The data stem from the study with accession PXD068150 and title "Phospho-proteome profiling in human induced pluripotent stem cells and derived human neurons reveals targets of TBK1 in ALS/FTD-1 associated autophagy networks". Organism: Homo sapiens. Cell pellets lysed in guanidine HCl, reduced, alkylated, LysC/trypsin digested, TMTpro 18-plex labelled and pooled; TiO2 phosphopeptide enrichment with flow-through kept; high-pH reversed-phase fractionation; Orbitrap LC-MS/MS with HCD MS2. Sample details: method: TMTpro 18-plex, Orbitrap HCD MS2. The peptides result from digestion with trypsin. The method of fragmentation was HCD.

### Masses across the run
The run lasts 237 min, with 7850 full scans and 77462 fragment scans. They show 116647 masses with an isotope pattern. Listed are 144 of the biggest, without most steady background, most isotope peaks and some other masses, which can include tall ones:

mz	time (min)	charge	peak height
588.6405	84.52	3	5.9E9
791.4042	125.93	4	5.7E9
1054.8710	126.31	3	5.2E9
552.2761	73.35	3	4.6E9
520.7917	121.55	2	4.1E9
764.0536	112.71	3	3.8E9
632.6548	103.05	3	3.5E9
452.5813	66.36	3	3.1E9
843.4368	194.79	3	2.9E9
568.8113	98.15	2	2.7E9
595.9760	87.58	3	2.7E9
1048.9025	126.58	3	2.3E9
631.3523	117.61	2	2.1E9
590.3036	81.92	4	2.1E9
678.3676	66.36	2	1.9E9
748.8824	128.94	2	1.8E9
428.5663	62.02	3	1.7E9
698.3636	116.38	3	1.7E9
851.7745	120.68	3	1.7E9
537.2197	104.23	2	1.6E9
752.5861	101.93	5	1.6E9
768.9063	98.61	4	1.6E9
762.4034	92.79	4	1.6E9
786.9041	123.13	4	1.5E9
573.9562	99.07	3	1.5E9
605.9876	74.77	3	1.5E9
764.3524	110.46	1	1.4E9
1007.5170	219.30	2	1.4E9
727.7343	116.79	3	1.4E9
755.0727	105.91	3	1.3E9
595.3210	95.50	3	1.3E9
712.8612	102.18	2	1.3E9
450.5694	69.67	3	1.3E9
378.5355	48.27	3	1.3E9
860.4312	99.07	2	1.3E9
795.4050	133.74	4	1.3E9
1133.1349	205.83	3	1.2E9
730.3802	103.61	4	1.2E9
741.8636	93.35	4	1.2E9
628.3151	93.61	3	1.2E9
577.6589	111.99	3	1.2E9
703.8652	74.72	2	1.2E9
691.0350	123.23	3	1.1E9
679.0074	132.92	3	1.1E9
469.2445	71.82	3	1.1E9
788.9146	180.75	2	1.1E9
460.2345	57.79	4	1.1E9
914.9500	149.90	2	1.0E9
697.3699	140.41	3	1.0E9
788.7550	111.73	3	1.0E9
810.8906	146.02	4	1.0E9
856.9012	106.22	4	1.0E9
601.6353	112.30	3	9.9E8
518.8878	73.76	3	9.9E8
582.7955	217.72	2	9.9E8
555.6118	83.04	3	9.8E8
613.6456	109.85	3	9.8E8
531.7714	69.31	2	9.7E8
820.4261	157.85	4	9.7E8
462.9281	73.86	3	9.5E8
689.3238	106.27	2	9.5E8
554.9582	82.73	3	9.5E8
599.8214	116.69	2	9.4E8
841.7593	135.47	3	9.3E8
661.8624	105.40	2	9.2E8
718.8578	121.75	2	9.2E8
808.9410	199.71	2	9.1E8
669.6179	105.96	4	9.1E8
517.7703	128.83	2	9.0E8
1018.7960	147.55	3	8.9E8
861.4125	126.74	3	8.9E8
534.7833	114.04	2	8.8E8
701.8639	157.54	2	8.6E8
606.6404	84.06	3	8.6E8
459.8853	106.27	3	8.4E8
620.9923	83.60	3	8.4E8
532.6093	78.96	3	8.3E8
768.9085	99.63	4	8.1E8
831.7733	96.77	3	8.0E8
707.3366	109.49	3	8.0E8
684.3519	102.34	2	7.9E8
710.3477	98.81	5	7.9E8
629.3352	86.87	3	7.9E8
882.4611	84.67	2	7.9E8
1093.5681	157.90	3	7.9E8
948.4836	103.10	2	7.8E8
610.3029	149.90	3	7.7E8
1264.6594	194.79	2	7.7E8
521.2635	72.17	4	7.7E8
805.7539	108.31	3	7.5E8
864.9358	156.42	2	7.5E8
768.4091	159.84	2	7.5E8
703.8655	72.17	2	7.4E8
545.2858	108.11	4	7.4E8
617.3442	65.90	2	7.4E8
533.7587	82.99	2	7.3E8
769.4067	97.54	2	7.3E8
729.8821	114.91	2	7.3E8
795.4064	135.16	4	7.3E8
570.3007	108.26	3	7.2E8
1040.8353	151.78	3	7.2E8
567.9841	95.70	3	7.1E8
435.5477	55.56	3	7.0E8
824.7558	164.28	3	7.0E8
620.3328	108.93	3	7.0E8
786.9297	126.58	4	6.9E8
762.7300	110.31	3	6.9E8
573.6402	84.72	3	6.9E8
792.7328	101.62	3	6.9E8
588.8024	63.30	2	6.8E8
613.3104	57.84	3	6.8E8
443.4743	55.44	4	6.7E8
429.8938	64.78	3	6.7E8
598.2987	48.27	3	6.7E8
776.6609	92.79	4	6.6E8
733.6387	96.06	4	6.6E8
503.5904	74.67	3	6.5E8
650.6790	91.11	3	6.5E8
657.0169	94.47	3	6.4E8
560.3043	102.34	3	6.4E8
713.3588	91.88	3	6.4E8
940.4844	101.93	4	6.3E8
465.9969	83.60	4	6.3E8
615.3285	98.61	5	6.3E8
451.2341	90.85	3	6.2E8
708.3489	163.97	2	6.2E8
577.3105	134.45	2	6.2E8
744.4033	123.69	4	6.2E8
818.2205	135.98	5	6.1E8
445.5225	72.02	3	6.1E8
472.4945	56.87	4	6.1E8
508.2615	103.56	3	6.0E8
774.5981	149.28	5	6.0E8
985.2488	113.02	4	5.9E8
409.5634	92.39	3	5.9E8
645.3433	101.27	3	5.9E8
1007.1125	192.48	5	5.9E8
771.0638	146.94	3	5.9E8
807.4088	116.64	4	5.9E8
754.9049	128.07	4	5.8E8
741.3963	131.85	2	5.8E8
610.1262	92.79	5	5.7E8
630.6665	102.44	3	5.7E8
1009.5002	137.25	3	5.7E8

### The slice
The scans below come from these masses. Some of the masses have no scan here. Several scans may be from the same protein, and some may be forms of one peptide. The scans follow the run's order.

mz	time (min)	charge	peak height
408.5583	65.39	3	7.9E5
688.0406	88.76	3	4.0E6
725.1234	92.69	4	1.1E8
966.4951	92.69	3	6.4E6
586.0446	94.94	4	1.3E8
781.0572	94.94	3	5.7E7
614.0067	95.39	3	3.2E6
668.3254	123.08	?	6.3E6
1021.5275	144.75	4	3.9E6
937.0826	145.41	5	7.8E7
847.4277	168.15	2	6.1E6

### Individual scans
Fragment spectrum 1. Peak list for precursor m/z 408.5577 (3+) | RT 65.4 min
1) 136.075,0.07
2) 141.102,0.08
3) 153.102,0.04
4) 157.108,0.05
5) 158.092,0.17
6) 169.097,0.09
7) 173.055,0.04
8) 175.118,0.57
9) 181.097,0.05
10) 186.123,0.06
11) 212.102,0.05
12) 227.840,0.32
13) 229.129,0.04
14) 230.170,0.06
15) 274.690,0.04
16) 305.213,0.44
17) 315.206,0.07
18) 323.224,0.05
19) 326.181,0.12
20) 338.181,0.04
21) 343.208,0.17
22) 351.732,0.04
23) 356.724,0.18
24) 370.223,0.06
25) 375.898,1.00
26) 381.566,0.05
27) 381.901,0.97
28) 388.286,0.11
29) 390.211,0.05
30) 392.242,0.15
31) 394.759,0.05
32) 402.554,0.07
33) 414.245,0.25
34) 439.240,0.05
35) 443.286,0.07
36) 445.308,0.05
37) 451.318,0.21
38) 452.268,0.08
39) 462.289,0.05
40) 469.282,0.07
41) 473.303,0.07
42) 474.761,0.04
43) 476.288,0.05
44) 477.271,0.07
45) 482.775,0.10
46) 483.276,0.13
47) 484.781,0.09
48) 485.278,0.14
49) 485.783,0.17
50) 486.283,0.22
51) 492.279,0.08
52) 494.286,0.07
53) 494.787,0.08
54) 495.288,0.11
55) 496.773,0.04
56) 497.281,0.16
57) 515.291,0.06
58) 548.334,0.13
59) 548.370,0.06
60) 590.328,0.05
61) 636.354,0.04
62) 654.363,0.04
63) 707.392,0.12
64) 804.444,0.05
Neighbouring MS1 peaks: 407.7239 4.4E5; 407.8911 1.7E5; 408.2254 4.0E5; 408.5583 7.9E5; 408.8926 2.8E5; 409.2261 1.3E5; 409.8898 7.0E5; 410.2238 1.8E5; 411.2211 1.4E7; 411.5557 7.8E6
Suggested sequence: [TMTpro]-PART[Phospho]APAR
Match confidence: 85%
Other candidates: none of these (15%)
From: DNA (cytosine-5)-methyltransferase 1 (DNMT1, P26358)
Explained peaks:
m/z 157.108: y1-H2O
m/z 158.092: y1-NH3
m/z 175.118: y1
m/z 229.129: y2-NH3
m/z 305.213: whole tag
m/z 315.206: b3^2
m/z 326.181: y3-NH3
m/z 343.208: y3
m/z 356.724: b4-H3PO4^2
m/z 375.898: precursor-H3PO4^3
m/z 392.242: b5-H3PO4^2
m/z 402.554: precursor-H2O^3
m/z 414.245: y4
m/z 445.308: a2
m/z 473.303: b2
m/z 476.288: b7-H3PO4^2
m/z 497.281: y5-H3PO4

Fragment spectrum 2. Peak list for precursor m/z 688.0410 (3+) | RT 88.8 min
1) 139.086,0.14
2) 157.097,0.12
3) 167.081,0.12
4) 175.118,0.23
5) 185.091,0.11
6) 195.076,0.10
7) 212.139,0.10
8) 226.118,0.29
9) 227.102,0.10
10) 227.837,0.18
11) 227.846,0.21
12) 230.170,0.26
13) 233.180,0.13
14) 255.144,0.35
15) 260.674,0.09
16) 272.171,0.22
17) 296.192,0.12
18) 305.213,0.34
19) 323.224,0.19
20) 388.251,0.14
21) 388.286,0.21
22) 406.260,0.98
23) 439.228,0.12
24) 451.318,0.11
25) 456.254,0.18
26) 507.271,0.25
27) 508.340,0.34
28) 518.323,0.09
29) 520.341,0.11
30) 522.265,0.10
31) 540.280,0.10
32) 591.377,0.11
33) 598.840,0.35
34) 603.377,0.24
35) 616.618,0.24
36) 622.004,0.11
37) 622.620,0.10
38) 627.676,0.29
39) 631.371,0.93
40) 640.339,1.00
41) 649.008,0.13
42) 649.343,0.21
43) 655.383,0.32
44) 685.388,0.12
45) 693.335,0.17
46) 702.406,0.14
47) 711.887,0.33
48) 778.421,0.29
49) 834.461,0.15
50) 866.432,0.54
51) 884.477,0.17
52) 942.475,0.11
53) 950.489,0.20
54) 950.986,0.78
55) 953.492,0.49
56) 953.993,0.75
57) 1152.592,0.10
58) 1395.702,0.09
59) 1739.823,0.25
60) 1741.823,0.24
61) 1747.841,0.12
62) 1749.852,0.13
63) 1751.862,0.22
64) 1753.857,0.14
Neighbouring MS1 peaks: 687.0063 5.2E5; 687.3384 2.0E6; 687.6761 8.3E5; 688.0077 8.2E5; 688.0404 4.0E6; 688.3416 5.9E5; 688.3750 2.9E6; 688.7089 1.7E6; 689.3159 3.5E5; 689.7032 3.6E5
Suggested sequence: [TMTpro]-SDGEAK[TMTpro]PEPSPSPR
Match confidence: 99%
From: DNA (cytosine-5)-methyltransferase 1 (DNMT1, P26358)
Explained peaks:
m/z 175.118: y1
m/z 255.144: y2-NH3
m/z 272.171: y2
m/z 305.213: whole tag
m/z 439.228: y4-NH3
m/z 456.254: y4
m/z 507.271: b2
m/z 598.840: b6^2
m/z 640.339: y6
m/z 685.388: y10^2
m/z 693.335: b4
m/z 711.887: b8^2
m/z 778.421: y12^2
m/z 866.432: y8

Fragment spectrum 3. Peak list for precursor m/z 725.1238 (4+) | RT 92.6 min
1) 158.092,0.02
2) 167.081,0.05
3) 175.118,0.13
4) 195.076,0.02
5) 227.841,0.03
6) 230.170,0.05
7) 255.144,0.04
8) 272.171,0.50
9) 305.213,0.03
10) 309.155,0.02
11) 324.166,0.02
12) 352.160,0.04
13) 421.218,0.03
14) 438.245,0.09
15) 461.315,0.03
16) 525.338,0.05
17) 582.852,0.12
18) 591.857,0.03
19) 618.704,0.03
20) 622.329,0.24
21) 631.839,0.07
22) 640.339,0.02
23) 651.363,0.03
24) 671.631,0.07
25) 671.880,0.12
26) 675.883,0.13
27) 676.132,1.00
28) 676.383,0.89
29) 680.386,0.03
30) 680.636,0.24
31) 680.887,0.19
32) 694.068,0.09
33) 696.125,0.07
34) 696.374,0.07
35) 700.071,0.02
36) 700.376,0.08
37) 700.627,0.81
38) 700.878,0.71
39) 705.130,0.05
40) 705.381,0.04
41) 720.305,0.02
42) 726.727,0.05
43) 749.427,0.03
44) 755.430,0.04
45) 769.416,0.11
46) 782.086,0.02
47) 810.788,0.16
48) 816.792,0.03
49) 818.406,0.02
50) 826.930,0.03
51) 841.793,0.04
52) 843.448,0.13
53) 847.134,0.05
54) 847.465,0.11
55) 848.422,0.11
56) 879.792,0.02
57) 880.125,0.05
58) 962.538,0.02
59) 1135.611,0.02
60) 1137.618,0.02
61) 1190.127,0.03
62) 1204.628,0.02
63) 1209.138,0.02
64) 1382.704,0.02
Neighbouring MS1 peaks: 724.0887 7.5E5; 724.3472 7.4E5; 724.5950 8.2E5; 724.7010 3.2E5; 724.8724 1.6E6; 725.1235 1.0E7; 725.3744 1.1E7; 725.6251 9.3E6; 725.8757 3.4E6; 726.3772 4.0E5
Suggested sequence: [TMTpro]-RS[Phospho]K[TMTpro]SDGEAK[TMTpro]PEPSPS[Phospho]PR
Match confidence: 55%
Other candidates: [TMTpro]-RSK[TMTpro]S[Phospho]DGEAK[TMTpro]PEPSPS[Phospho]PR (40%)
Positional isomers that this scan does not fully resolve.
From: DNA (cytosine-5)-methyltransferase 1 (DNMT1, P26358)
Explained peaks for the first candidate:
m/z 158.092: y1-NH3
m/z 175.118: y1
m/z 255.144: y2-NH3
m/z 272.171: y2
m/z 305.213: whole tag
m/z 438.245: y4-H3PO4
m/z 461.315: b1
m/z 525.338: b4-H3PO4^2
m/z 582.852: b5-H3PO4^2
m/z 622.329: y6-H3PO4
m/z 631.839: b5^2
m/z 651.363: b9^3
m/z 675.883: b7-H3PO4^2
m/z 676.383: y10-H3PO4^2
m/z 700.627: precursor-H3PO4^4
m/z 700.878: precursor-H3PO4^4 13C
m/z 720.305: y6
m/z 726.727: b11^3
m/z 769.416: y12-H3PO4^2
m/z 818.406: y12^2
m/z 826.930: y13-H3PO4^2
m/z 848.422: y8-H3PO4

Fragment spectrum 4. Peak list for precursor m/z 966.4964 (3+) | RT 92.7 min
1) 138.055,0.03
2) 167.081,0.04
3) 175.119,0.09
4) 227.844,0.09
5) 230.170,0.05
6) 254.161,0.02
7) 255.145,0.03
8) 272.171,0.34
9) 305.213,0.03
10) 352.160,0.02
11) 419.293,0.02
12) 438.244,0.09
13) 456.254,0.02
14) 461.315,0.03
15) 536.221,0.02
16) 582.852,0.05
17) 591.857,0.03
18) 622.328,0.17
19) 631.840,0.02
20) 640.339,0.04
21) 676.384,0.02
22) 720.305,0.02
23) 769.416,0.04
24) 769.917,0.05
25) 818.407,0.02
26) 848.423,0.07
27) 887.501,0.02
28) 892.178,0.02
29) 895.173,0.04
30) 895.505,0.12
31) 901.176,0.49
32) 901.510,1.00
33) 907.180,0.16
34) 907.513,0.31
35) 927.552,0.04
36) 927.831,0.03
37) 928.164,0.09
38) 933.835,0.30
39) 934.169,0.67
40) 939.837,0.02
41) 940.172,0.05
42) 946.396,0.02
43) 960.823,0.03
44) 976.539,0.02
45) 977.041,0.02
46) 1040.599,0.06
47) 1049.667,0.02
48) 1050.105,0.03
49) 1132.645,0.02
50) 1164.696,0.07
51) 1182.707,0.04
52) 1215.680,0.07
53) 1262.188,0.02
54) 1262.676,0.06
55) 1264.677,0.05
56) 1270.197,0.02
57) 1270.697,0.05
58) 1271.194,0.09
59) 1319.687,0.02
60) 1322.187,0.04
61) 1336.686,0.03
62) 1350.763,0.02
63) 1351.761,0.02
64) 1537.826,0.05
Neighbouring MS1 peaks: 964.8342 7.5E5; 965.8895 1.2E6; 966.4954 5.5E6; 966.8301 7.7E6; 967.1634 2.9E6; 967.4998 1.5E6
Suggested sequence: [TMTpro]-RS[Phospho]K[TMTpro]SDGEAK[TMTpro]PEPSPS[Phospho]PR
Match confidence: 75%
Other candidates: [TMTpro]-RSK[TMTpro]S[Phospho]DGEAK[TMTpro]PEPSPS[Phospho]PR (15%)
Positional isomers that this scan does not fully resolve.
From: DNA (cytosine-5)-methyltransferase 1 (DNMT1, P26358)
Explained peaks for the first candidate:
m/z 175.119: y1
m/z 254.161: y2-H2O
m/z 255.145: y2-NH3
m/z 272.171: y2
m/z 305.213: whole tag
m/z 438.244: y4-H3PO4
m/z 461.315: b1
m/z 536.221: y4
m/z 582.852: b5-H3PO4^2
m/z 622.328: y6-H3PO4
m/z 631.840: b5^2
m/z 676.384: y10-H3PO4^2
m/z 720.305: y6
m/z 769.416: y12-H3PO4^2
m/z 769.917: y12-H3PO4^2 13C
m/z 818.407: y12^2
m/z 848.423: y8-H3PO4
m/z 927.552: b9-H3PO4^2
m/z 933.835: precursor-H3PO4^3
m/z 934.169: precursor-H3PO4^3 13C
m/z 946.396: y8
m/z 960.823: precursor-NH3^3
m/z 976.539: b9^2
m/z 977.041: b9^2 13C
m/z 1040.599: b11-H3PO4^2
m/z 1049.667: b4-H3PO4
m/z 1132.645: b13-H3PO4^2
m/z 1164.696: b5-H3PO4
m/z 1262.676: b5
m/z 1264.677: b15-H3PO4^2
m/z 1319.687: b6
m/z 1350.763: b7-H3PO4
m/z 1351.761: y10-H3PO4
m/z 1537.826: y12-H3PO4

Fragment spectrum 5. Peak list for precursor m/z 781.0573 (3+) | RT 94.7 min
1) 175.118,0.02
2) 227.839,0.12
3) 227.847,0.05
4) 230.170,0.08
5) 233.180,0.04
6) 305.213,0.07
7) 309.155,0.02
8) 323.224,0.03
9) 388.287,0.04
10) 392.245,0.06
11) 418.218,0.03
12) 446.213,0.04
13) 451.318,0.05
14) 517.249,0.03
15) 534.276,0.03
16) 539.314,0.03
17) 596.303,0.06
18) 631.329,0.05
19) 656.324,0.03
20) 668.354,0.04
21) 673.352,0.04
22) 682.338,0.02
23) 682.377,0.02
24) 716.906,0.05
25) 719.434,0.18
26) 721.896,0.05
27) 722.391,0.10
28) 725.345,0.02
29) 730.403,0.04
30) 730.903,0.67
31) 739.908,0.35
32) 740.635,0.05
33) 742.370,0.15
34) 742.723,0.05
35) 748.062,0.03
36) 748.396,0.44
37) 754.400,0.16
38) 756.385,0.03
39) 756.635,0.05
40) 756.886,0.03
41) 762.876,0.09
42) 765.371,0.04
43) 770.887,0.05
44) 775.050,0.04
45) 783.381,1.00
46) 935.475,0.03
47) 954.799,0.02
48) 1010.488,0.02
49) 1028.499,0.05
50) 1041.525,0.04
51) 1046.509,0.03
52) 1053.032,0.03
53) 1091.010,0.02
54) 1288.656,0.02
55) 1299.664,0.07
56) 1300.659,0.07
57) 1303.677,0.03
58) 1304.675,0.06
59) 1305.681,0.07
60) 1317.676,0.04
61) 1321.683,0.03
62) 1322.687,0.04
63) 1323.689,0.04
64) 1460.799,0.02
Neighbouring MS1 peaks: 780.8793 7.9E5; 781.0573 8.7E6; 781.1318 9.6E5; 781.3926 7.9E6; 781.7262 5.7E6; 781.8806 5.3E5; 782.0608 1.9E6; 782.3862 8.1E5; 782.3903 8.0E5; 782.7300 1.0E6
Suggested sequence: [TMTpro]-SFEDPPNHARS[Phospho]PGNK[TMTpro]
Match confidence: 99%
From: DNA (cytosine-5)-methyltransferase 1 (DNMT1, P26358)
Explained peaks:
m/z 305.213: whole tag
m/z 309.155: int(PPN)
m/z 392.245: b1
m/z 446.213: int(PPNH)
m/z 451.318: y1
m/z 517.249: int(PPNHA)
m/z 539.314: b2
m/z 668.354: b3
m/z 673.352: int(PPNHAR)
m/z 682.377: y10-H3PO4^2
m/z 719.434: y4
m/z 730.903: y11-H3PO4^2
m/z 748.396: precursor-H3PO4^3
m/z 762.876: b11-H3PO4^2
m/z 765.371: b4-H2O
m/z 770.887: y11-H2O^2
m/z 775.050: precursor-H2O^3
m/z 783.381: b4
m/z 1460.799: y11-H3PO4

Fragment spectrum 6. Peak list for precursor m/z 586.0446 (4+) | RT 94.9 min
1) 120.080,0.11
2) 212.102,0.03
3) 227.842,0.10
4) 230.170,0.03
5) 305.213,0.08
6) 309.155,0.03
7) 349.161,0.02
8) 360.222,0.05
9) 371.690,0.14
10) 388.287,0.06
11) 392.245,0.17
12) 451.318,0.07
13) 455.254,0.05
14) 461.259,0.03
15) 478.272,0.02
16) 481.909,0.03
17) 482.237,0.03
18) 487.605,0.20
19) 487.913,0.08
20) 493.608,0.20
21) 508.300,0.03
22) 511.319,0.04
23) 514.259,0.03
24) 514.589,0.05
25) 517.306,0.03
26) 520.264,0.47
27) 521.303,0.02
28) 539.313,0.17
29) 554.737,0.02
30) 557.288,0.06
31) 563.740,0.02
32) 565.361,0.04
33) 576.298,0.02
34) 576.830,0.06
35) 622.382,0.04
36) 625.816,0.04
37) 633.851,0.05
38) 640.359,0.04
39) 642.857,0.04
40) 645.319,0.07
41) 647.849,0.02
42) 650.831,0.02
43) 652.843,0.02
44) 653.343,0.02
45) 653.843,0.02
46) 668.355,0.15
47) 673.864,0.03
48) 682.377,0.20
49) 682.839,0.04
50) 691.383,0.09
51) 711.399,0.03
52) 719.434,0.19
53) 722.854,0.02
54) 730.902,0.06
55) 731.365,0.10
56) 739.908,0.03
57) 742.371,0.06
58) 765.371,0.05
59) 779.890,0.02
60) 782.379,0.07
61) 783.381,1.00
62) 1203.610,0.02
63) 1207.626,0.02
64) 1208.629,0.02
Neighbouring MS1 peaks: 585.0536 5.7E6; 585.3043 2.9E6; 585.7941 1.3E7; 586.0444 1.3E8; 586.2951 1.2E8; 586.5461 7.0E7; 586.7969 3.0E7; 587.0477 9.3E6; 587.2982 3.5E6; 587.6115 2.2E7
The same neutral mass as scan 5, at another charge and at about the same time. Shared peaks include scan 5's b1, b2, b3, b4, y1 and y4.
Suggested sequence: [TMTpro]-SFEDPPNHARS[Phospho]PGNK[TMTpro]
Match confidence: 99%
From: DNA (cytosine-5)-methyltransferase 1 (DNMT1, P26358)
Explained peaks:
m/z 120.080: F immonium
m/z 212.102: int(PN)
m/z 305.213: whole tag
m/z 309.155: int(PPN)
m/z 349.161: int(PNH)
m/z 360.222: y4^2
m/z 392.245: b1
m/z 451.318: y1
m/z 487.913: y10^3
m/z 508.300: y7-H3PO4^2
m/z 511.319: a2
m/z 520.264: y11^3
m/z 521.303: b2-H2O
m/z 539.313: b2
m/z 557.288: y7^2
m/z 565.361: y2
m/z 576.298: int(PNHAR)
m/z 576.830: y8-H3PO4^2
m/z 622.382: y3
m/z 625.816: y8^2
m/z 633.851: y9-H3PO4^2
m/z 640.359: a3
m/z 668.355: b3
m/z 682.377: y10-H3PO4^2
m/z 682.839: y9^2
m/z 719.434: y4
m/z 722.854: y10-NH3^2
m/z 730.902: y11-H3PO4^2
m/z 731.365: y10^2
m/z 765.371: b4-H2O
m/z 779.890: y11^2
m/z 783.381: b4

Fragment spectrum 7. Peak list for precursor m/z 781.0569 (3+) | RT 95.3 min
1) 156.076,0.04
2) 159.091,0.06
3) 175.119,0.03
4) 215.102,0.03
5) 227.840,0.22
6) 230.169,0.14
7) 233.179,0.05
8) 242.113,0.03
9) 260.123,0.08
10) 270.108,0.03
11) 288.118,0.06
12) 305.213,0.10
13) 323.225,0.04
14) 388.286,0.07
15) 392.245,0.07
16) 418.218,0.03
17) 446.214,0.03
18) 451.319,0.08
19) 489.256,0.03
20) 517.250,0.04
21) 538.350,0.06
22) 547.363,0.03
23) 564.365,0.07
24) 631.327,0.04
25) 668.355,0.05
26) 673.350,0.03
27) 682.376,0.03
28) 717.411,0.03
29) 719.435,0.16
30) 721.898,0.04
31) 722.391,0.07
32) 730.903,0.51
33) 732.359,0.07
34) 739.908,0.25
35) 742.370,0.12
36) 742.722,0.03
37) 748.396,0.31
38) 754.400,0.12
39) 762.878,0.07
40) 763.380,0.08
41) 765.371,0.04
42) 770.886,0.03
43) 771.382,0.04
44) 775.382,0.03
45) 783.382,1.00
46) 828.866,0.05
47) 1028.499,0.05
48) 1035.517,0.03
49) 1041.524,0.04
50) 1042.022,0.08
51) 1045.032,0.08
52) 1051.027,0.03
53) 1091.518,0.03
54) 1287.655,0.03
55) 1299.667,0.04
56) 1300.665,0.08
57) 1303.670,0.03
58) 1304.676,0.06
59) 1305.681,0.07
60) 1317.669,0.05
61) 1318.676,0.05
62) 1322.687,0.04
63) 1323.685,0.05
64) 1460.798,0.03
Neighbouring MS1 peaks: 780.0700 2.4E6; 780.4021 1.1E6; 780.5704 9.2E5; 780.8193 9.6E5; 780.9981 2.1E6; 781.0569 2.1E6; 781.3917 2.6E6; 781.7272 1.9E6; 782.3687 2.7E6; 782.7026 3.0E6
The same neutral mass as scan 6, at another charge and at about the same time. Shared peaks include scan 6's b1, b3, b4, y1 and y4.
Suggested sequence: [TMTpro]-SFEDPPNHARS[Phospho]PGNK[TMTpro]
Match confidence: 99%
From: DNA (cytosine-5)-methyltransferase 1 (DNMT1, P26358)
Explained peaks:
m/z 305.213: whole tag
m/z 392.245: b1
m/z 446.214: int(PPNH)
m/z 451.319: y1
m/z 517.250: int(PPNHA)
m/z 668.355: b3
m/z 673.350: int(PPNHAR)
m/z 682.376: y10-H3PO4^2
m/z 719.435: y4
m/z 730.903: y11-H3PO4^2
m/z 748.396: precursor-H3PO4^3
m/z 762.878: b11-H3PO4^2
m/z 763.380: b11-H3PO4^2 13C
m/z 765.371: b4-H2O
m/z 770.886: y11-H2O^2
m/z 771.382: y11-NH3^2
m/z 775.382: precursor-NH3^3
m/z 783.382: b4
m/z 1460.798: y11-H3PO4

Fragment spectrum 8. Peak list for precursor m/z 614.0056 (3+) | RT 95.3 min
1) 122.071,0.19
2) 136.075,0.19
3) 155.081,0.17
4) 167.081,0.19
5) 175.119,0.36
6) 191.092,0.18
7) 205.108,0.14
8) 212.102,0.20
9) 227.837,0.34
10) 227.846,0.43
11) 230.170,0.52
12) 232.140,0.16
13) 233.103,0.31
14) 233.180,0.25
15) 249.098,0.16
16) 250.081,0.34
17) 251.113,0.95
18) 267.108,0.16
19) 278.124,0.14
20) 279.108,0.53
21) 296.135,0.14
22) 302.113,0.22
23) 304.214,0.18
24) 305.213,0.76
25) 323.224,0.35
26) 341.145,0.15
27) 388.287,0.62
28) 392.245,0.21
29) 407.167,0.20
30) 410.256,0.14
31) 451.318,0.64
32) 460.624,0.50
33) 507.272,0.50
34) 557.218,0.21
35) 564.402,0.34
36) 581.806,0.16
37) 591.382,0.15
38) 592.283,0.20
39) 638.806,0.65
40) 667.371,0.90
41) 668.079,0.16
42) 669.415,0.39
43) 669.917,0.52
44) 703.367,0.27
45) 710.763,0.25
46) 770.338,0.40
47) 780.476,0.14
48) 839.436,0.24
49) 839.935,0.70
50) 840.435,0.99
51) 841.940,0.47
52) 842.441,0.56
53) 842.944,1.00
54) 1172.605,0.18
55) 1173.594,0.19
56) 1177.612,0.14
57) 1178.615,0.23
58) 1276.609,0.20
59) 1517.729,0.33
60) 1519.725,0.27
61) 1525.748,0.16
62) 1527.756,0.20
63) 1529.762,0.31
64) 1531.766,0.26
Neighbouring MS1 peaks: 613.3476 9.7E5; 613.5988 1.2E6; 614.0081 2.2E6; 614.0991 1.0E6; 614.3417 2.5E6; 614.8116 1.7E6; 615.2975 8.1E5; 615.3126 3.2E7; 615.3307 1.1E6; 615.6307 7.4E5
Suggested sequence: [TMTpro]-SN[Deamidated]GRPNETDIK[TMTpro]
Match confidence: 99%
From: DNA (cytosine-5)-methyltransferase 1 (DNMT1, P26358)
Explained peaks:
m/z 305.213: whole tag
m/z 392.245: b1
m/z 451.318: y1
m/z 507.272: b2
m/z 564.402: y2
m/z 638.806: b9^2
m/z 667.371: y9^2
m/z 703.367: b4-NH3
m/z 780.476: y4
m/z 1276.609: b9

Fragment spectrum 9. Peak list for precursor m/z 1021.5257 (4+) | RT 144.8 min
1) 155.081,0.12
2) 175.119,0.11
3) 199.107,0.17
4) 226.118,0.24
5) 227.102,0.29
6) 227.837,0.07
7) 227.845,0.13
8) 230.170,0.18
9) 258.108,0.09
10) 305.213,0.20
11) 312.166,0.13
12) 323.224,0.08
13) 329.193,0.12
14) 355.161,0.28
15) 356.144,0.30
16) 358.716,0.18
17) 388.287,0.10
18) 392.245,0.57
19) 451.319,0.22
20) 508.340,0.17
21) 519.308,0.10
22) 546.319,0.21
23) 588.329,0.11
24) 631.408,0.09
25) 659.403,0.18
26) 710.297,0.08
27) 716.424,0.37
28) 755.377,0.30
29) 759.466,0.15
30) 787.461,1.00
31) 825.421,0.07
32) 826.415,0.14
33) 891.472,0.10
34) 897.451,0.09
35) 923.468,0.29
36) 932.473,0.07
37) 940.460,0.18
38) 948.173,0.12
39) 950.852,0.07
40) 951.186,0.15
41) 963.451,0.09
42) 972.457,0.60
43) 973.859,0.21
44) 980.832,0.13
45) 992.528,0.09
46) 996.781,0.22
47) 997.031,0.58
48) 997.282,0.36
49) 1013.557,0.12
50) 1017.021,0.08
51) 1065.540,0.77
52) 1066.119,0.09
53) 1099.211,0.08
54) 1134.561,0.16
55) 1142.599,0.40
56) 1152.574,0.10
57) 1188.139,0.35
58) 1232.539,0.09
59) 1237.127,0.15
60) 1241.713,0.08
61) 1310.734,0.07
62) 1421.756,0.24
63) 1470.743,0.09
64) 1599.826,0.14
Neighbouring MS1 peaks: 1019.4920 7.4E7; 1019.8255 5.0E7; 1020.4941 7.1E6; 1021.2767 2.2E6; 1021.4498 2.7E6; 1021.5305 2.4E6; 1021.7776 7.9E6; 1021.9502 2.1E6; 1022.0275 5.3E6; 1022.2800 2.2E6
Suggested sequence: [TMTpro]-SPGLGAPEEPQEIPLK[TMTpro]TERPDS[Phospho]PAAAPGSGGAPGR as its M+1 isotope
Match confidence: 80%
Other candidates: [TMTpro]-SPGLGAPEEPQEIPLK[TMTpro]T[Phospho]ERPDSPAAAPGSGGAPGR as its M+1 isotope (10%)
Positional isomers that this scan does not fully resolve.
From: Sal-like protein 3 (SALL3, Q9BXA9)
Explained peaks for the first candidate:
m/z 155.081: int(PG)
m/z 175.119: y1
m/z 199.107: int(PE-CO)
m/z 226.118: int(PQ)
m/z 227.102: int(PE)
m/z 258.108: int(QE)
m/z 305.213: whole tag
m/z 312.166: y3-NH3
m/z 329.193: y3
m/z 355.161: int(EPQ)
m/z 356.144: int(PEE)
m/z 392.245: b1
m/z 546.319: b3
m/z 631.408: a4
m/z 659.403: b4
m/z 710.297: int(PEEPQE)
m/z 716.424: b5
m/z 755.377: y9
m/z 759.466: a6
m/z 787.461: b6
m/z 826.415: y10
m/z 897.451: y11
m/z 923.468: y34^4
m/z 950.852: b21^3
m/z 951.186: b21^3 13C
m/z 980.832: y26^3
m/z 996.781: precursor-H3PO4^4
m/z 997.031: precursor-H3PO4^4 13C
m/z 997.282: precursor-H3PO4^4 13C2
m/z 1013.557: b8
m/z 1017.021: precursor-NH3^4
m/z 1065.540: y13
m/z 1099.211: y29^3
m/z 1134.561: y14-H3PO4
m/z 1142.599: b9
m/z 1188.139: y22-H3PO4^2
m/z 1232.539: y14
m/z 1237.127: y22^2
m/z 1310.734: b19-H2O^2
m/z 1421.756: y26-H3PO4^2
m/z 1470.743: y26^2

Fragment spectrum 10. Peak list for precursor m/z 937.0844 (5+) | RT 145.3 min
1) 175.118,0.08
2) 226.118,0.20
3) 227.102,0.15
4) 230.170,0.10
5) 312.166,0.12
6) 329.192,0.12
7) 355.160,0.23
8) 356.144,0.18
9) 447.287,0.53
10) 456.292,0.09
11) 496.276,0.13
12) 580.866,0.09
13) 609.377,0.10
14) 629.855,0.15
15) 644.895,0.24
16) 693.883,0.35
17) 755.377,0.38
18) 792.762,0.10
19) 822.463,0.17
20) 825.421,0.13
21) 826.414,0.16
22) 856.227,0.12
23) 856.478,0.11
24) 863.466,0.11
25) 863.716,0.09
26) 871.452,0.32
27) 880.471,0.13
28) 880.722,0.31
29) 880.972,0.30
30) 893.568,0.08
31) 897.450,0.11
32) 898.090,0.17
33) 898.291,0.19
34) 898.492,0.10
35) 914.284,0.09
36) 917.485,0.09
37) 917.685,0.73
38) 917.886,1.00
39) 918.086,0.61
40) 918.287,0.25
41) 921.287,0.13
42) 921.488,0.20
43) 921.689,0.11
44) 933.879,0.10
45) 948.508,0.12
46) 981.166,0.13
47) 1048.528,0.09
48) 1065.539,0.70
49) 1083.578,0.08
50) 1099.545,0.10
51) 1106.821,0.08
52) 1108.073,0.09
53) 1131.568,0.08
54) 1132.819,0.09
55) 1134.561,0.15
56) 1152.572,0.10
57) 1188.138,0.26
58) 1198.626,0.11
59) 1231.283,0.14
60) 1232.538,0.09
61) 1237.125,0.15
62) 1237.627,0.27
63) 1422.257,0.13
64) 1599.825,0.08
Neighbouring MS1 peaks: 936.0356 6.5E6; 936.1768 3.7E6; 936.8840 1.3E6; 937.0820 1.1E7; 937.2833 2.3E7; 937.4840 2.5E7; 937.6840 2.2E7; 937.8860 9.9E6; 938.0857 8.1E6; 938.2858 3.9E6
Suggested sequence: [TMTpro]-SK[TMTpro]S[Phospho]PGLGAPEEPQEIPLK[TMTpro]TERPDS[Phospho]PAAAPGSGGAPGR
Match confidence: 65%
Other candidates: [TMTpro]-S[Phospho]K[TMTpro]SPGLGAPEEPQEIPLK[TMTpro]TERPDS[Phospho]PAAAPGSGGAPGR (20%); none of these (15%)
Positional isomers that this scan does not fully resolve.
From: Sal-like protein 3 (SALL3, Q9BXA9)
Explained peaks for the first candidate:
m/z 175.118: y1
m/z 226.118: int(GAP)
m/z 312.166: y3-NH3
m/z 329.192: y3
m/z 355.160: int(EPQ)
m/z 356.144: int(PEE)
m/z 447.287: b3-H3PO4^2
m/z 496.276: b3^2
m/z 580.866: b6-H3PO4^2
m/z 609.377: b7-H3PO4^2
m/z 629.855: b6^2
m/z 644.895: b8-H3PO4^2
m/z 693.883: b8^2
m/z 755.377: y9
m/z 822.463: b11-H3PO4^2
m/z 826.414: y10
m/z 871.452: b11^2
m/z 893.568: b3-H3PO4
m/z 897.450: y11
m/z 917.485: precursor-H3PO4^5
m/z 1048.528: b14^2
m/z 1065.539: y13
m/z 1134.561: y14-H3PO4
m/z 1188.138: y22-H3PO4^2
m/z 1232.538: y14
m/z 1237.125: y22^2
m/z 1237.627: y22^2 13C

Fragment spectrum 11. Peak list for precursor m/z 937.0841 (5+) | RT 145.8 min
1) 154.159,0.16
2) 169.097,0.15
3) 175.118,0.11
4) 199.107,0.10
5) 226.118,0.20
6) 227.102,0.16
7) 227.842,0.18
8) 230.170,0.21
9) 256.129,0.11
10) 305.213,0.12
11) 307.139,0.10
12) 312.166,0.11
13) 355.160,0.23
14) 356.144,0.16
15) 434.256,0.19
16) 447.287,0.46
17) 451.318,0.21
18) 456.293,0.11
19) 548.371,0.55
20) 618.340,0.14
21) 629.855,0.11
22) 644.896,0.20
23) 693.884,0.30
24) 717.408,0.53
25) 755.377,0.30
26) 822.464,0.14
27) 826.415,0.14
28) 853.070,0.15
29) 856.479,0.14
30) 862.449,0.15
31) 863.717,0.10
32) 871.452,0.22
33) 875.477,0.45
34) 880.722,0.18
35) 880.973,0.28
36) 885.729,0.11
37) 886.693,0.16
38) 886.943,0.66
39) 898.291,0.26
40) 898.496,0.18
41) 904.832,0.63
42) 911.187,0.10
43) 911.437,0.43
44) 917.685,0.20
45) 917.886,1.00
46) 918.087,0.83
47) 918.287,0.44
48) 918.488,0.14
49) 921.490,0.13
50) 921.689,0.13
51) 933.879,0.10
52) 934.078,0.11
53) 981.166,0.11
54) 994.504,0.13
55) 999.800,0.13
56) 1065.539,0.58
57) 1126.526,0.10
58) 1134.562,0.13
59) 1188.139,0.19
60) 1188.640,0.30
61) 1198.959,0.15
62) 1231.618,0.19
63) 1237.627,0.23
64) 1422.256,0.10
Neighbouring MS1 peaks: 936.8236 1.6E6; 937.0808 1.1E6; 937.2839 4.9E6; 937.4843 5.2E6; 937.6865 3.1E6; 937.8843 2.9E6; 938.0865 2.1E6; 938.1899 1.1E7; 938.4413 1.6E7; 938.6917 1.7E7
Suggested sequence: [TMTpro]-SK[TMTpro]S[Phospho]PGLGAPEEPQEIPLK[TMTpro]TERPDS[Phospho]PAAAPGSGGAPGR
Match confidence: 65%
Other candidates: [TMTpro]-S[Phospho]K[TMTpro]SPGLGAPEEPQEIPLK[TMTpro]TERPDS[Phospho]PAAAPGSGGAPGR (25%)
Positional isomers that this scan does not fully resolve.
From: Sal-like protein 3 (SALL3, Q9BXA9)
Explained peaks for the first candidate:
m/z 175.118: y1
m/z 226.118: int(GAP)
m/z 305.213: whole tag
m/z 312.166: y3-NH3
m/z 355.160: int(EPQ)
m/z 356.144: int(PEE)
m/z 447.287: b3-H3PO4^2
m/z 629.855: b6^2
m/z 644.896: b8-H3PO4^2
m/z 693.884: b8^2
m/z 755.377: y9
m/z 822.464: b11-H3PO4^2
m/z 826.415: y10
m/z 862.449: b11-H2O^2
m/z 871.452: b11^2
m/z 1065.539: y13
m/z 1134.562: y14-H3PO4
m/z 1188.139: y22-H3PO4^2
m/z 1188.640: y22-H3PO4^2 13C

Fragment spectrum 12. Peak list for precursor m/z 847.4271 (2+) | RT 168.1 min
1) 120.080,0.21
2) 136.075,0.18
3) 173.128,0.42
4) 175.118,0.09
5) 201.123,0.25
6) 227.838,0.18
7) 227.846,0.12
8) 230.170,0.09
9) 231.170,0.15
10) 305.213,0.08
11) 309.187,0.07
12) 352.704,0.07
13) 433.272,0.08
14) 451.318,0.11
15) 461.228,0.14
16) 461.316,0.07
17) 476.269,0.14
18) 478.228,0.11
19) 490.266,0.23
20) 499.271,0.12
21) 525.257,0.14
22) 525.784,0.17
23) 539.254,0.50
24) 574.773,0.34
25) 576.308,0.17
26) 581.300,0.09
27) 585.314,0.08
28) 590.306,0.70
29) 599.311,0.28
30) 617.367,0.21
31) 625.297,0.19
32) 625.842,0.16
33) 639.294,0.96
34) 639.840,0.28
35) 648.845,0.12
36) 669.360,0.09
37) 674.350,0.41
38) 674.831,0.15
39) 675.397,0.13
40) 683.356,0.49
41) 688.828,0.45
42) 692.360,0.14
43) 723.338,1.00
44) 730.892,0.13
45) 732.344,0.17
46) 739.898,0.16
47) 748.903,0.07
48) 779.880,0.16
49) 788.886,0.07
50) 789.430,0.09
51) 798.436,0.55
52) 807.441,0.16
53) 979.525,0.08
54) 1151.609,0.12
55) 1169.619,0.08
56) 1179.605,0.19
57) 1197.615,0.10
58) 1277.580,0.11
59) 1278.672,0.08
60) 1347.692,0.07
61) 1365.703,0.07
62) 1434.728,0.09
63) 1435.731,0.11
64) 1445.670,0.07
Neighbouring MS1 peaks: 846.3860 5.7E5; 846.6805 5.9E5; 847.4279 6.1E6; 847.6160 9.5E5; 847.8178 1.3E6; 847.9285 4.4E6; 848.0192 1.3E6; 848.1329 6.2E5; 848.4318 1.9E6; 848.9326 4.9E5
Suggested sequence: [TMTpro]-RSSS[Phospho]FQAEVSLV
Match confidence: 65%
Other candidates: [TMTpro]-RSS[Phospho]SFQAEVSLV (20%); [TMTpro]-RS[Phospho]SSFQAEVSLV (15%)
Positional isomers that this scan does not fully resolve.
From: Vasoactive intestinal polypeptide receptor 1 (VIPR1, P32241)
Explained peaks for the first candidate:
m/z 120.080: F immonium
m/z 173.128: int(SL-CO)
m/z 201.123: int(SL)
m/z 231.170: y2
m/z 305.213: whole tag
m/z 461.316: b1
m/z 490.266: b6-H3PO4^2
m/z 525.784: b7-H3PO4^2
m/z 539.254: b6^2
m/z 574.773: b7^2
m/z 590.306: b8-H3PO4^2
m/z 617.367: b3-H2O
m/z 639.294: b8^2
m/z 639.840: b9-H3PO4^2
m/z 683.356: b10-H3PO4^2
m/z 688.828: b9^2
m/z 723.338: b10-H2O^2
m/z 732.344: b10^2
m/z 739.898: b11-H3PO4^2
m/z 779.880: b11-H2O^2
m/z 788.886: b11^2
m/z 798.436: precursor-H3PO4^2
m/z 979.525: b6-H3PO4
m/z 1179.605: b8-H3PO4
m/z 1277.580: b8
m/z 1278.672: b9-H3PO4
m/z 1365.703: b10-H3PO4
m/z 1445.670: b10-H2O

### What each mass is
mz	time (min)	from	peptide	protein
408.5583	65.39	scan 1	[TMTpro]-PART[Phospho]APAR	DNMT1
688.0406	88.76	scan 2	[TMTpro]-SDGEAK[TMTpro]PEPSPSPR	DNMT1
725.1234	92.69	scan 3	[TMTpro]-RS[Phospho]K[TMTpro]SDGEAK[TMTpro]PEPSPS[Phospho]PR (site uncertain)	DNMT1
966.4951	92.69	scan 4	[TMTpro]-RS[Phospho]K[TMTpro]SDGEAK[TMTpro]PEPSPS[Phospho]PR (site uncertain)	DNMT1
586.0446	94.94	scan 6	[TMTpro]-SFEDPPNHARS[Phospho]PGNK[TMTpro]	DNMT1
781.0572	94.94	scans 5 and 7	[TMTpro]-SFEDPPNHARS[Phospho]PGNK[TMTpro]	DNMT1
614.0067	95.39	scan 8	[TMTpro]-SN[Deamidated]GRPNETDIK[TMTpro]	DNMT1
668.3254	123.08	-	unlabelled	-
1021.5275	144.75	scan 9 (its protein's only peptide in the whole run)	[TMTpro]-SPGLGAPEEPQEIPLK[TMTpro]TERPDS[Phospho]PAAAPGSGGAPGR as its M+1 isotope (site uncertain)	SALL3 (rests on one peptide)
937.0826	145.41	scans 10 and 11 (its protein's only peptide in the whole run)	[TMTpro]-SK[TMTpro]S[Phospho]PGLGAPEEPQEIPLK[TMTpro]TERPDS[Phospho]PAAAPGSGGAPGR (site uncertain)	SALL3 (rests on one peptide)
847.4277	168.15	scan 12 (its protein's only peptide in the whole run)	[TMTpro]-RSSS[Phospho]FQAEVSLV (site uncertain)	VIPR1 (rests on one peptide)

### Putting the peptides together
- Scans 1, 2, 3, 4, 5, 6, 7 and 8: 5 peptides of DNA (cytosine-5)-methyltransferase 1 (DNMT1, P26358). These scans cover residues 2-9, 140-156, 1005-1015 and 1095-1109 of its 1616 residues.
- Scans 9, 10 and 11: 2 peptides of Sal-like protein 3 (SALL3, Q9BXA9). These scans cover residues 917-953 of its 1300 residues.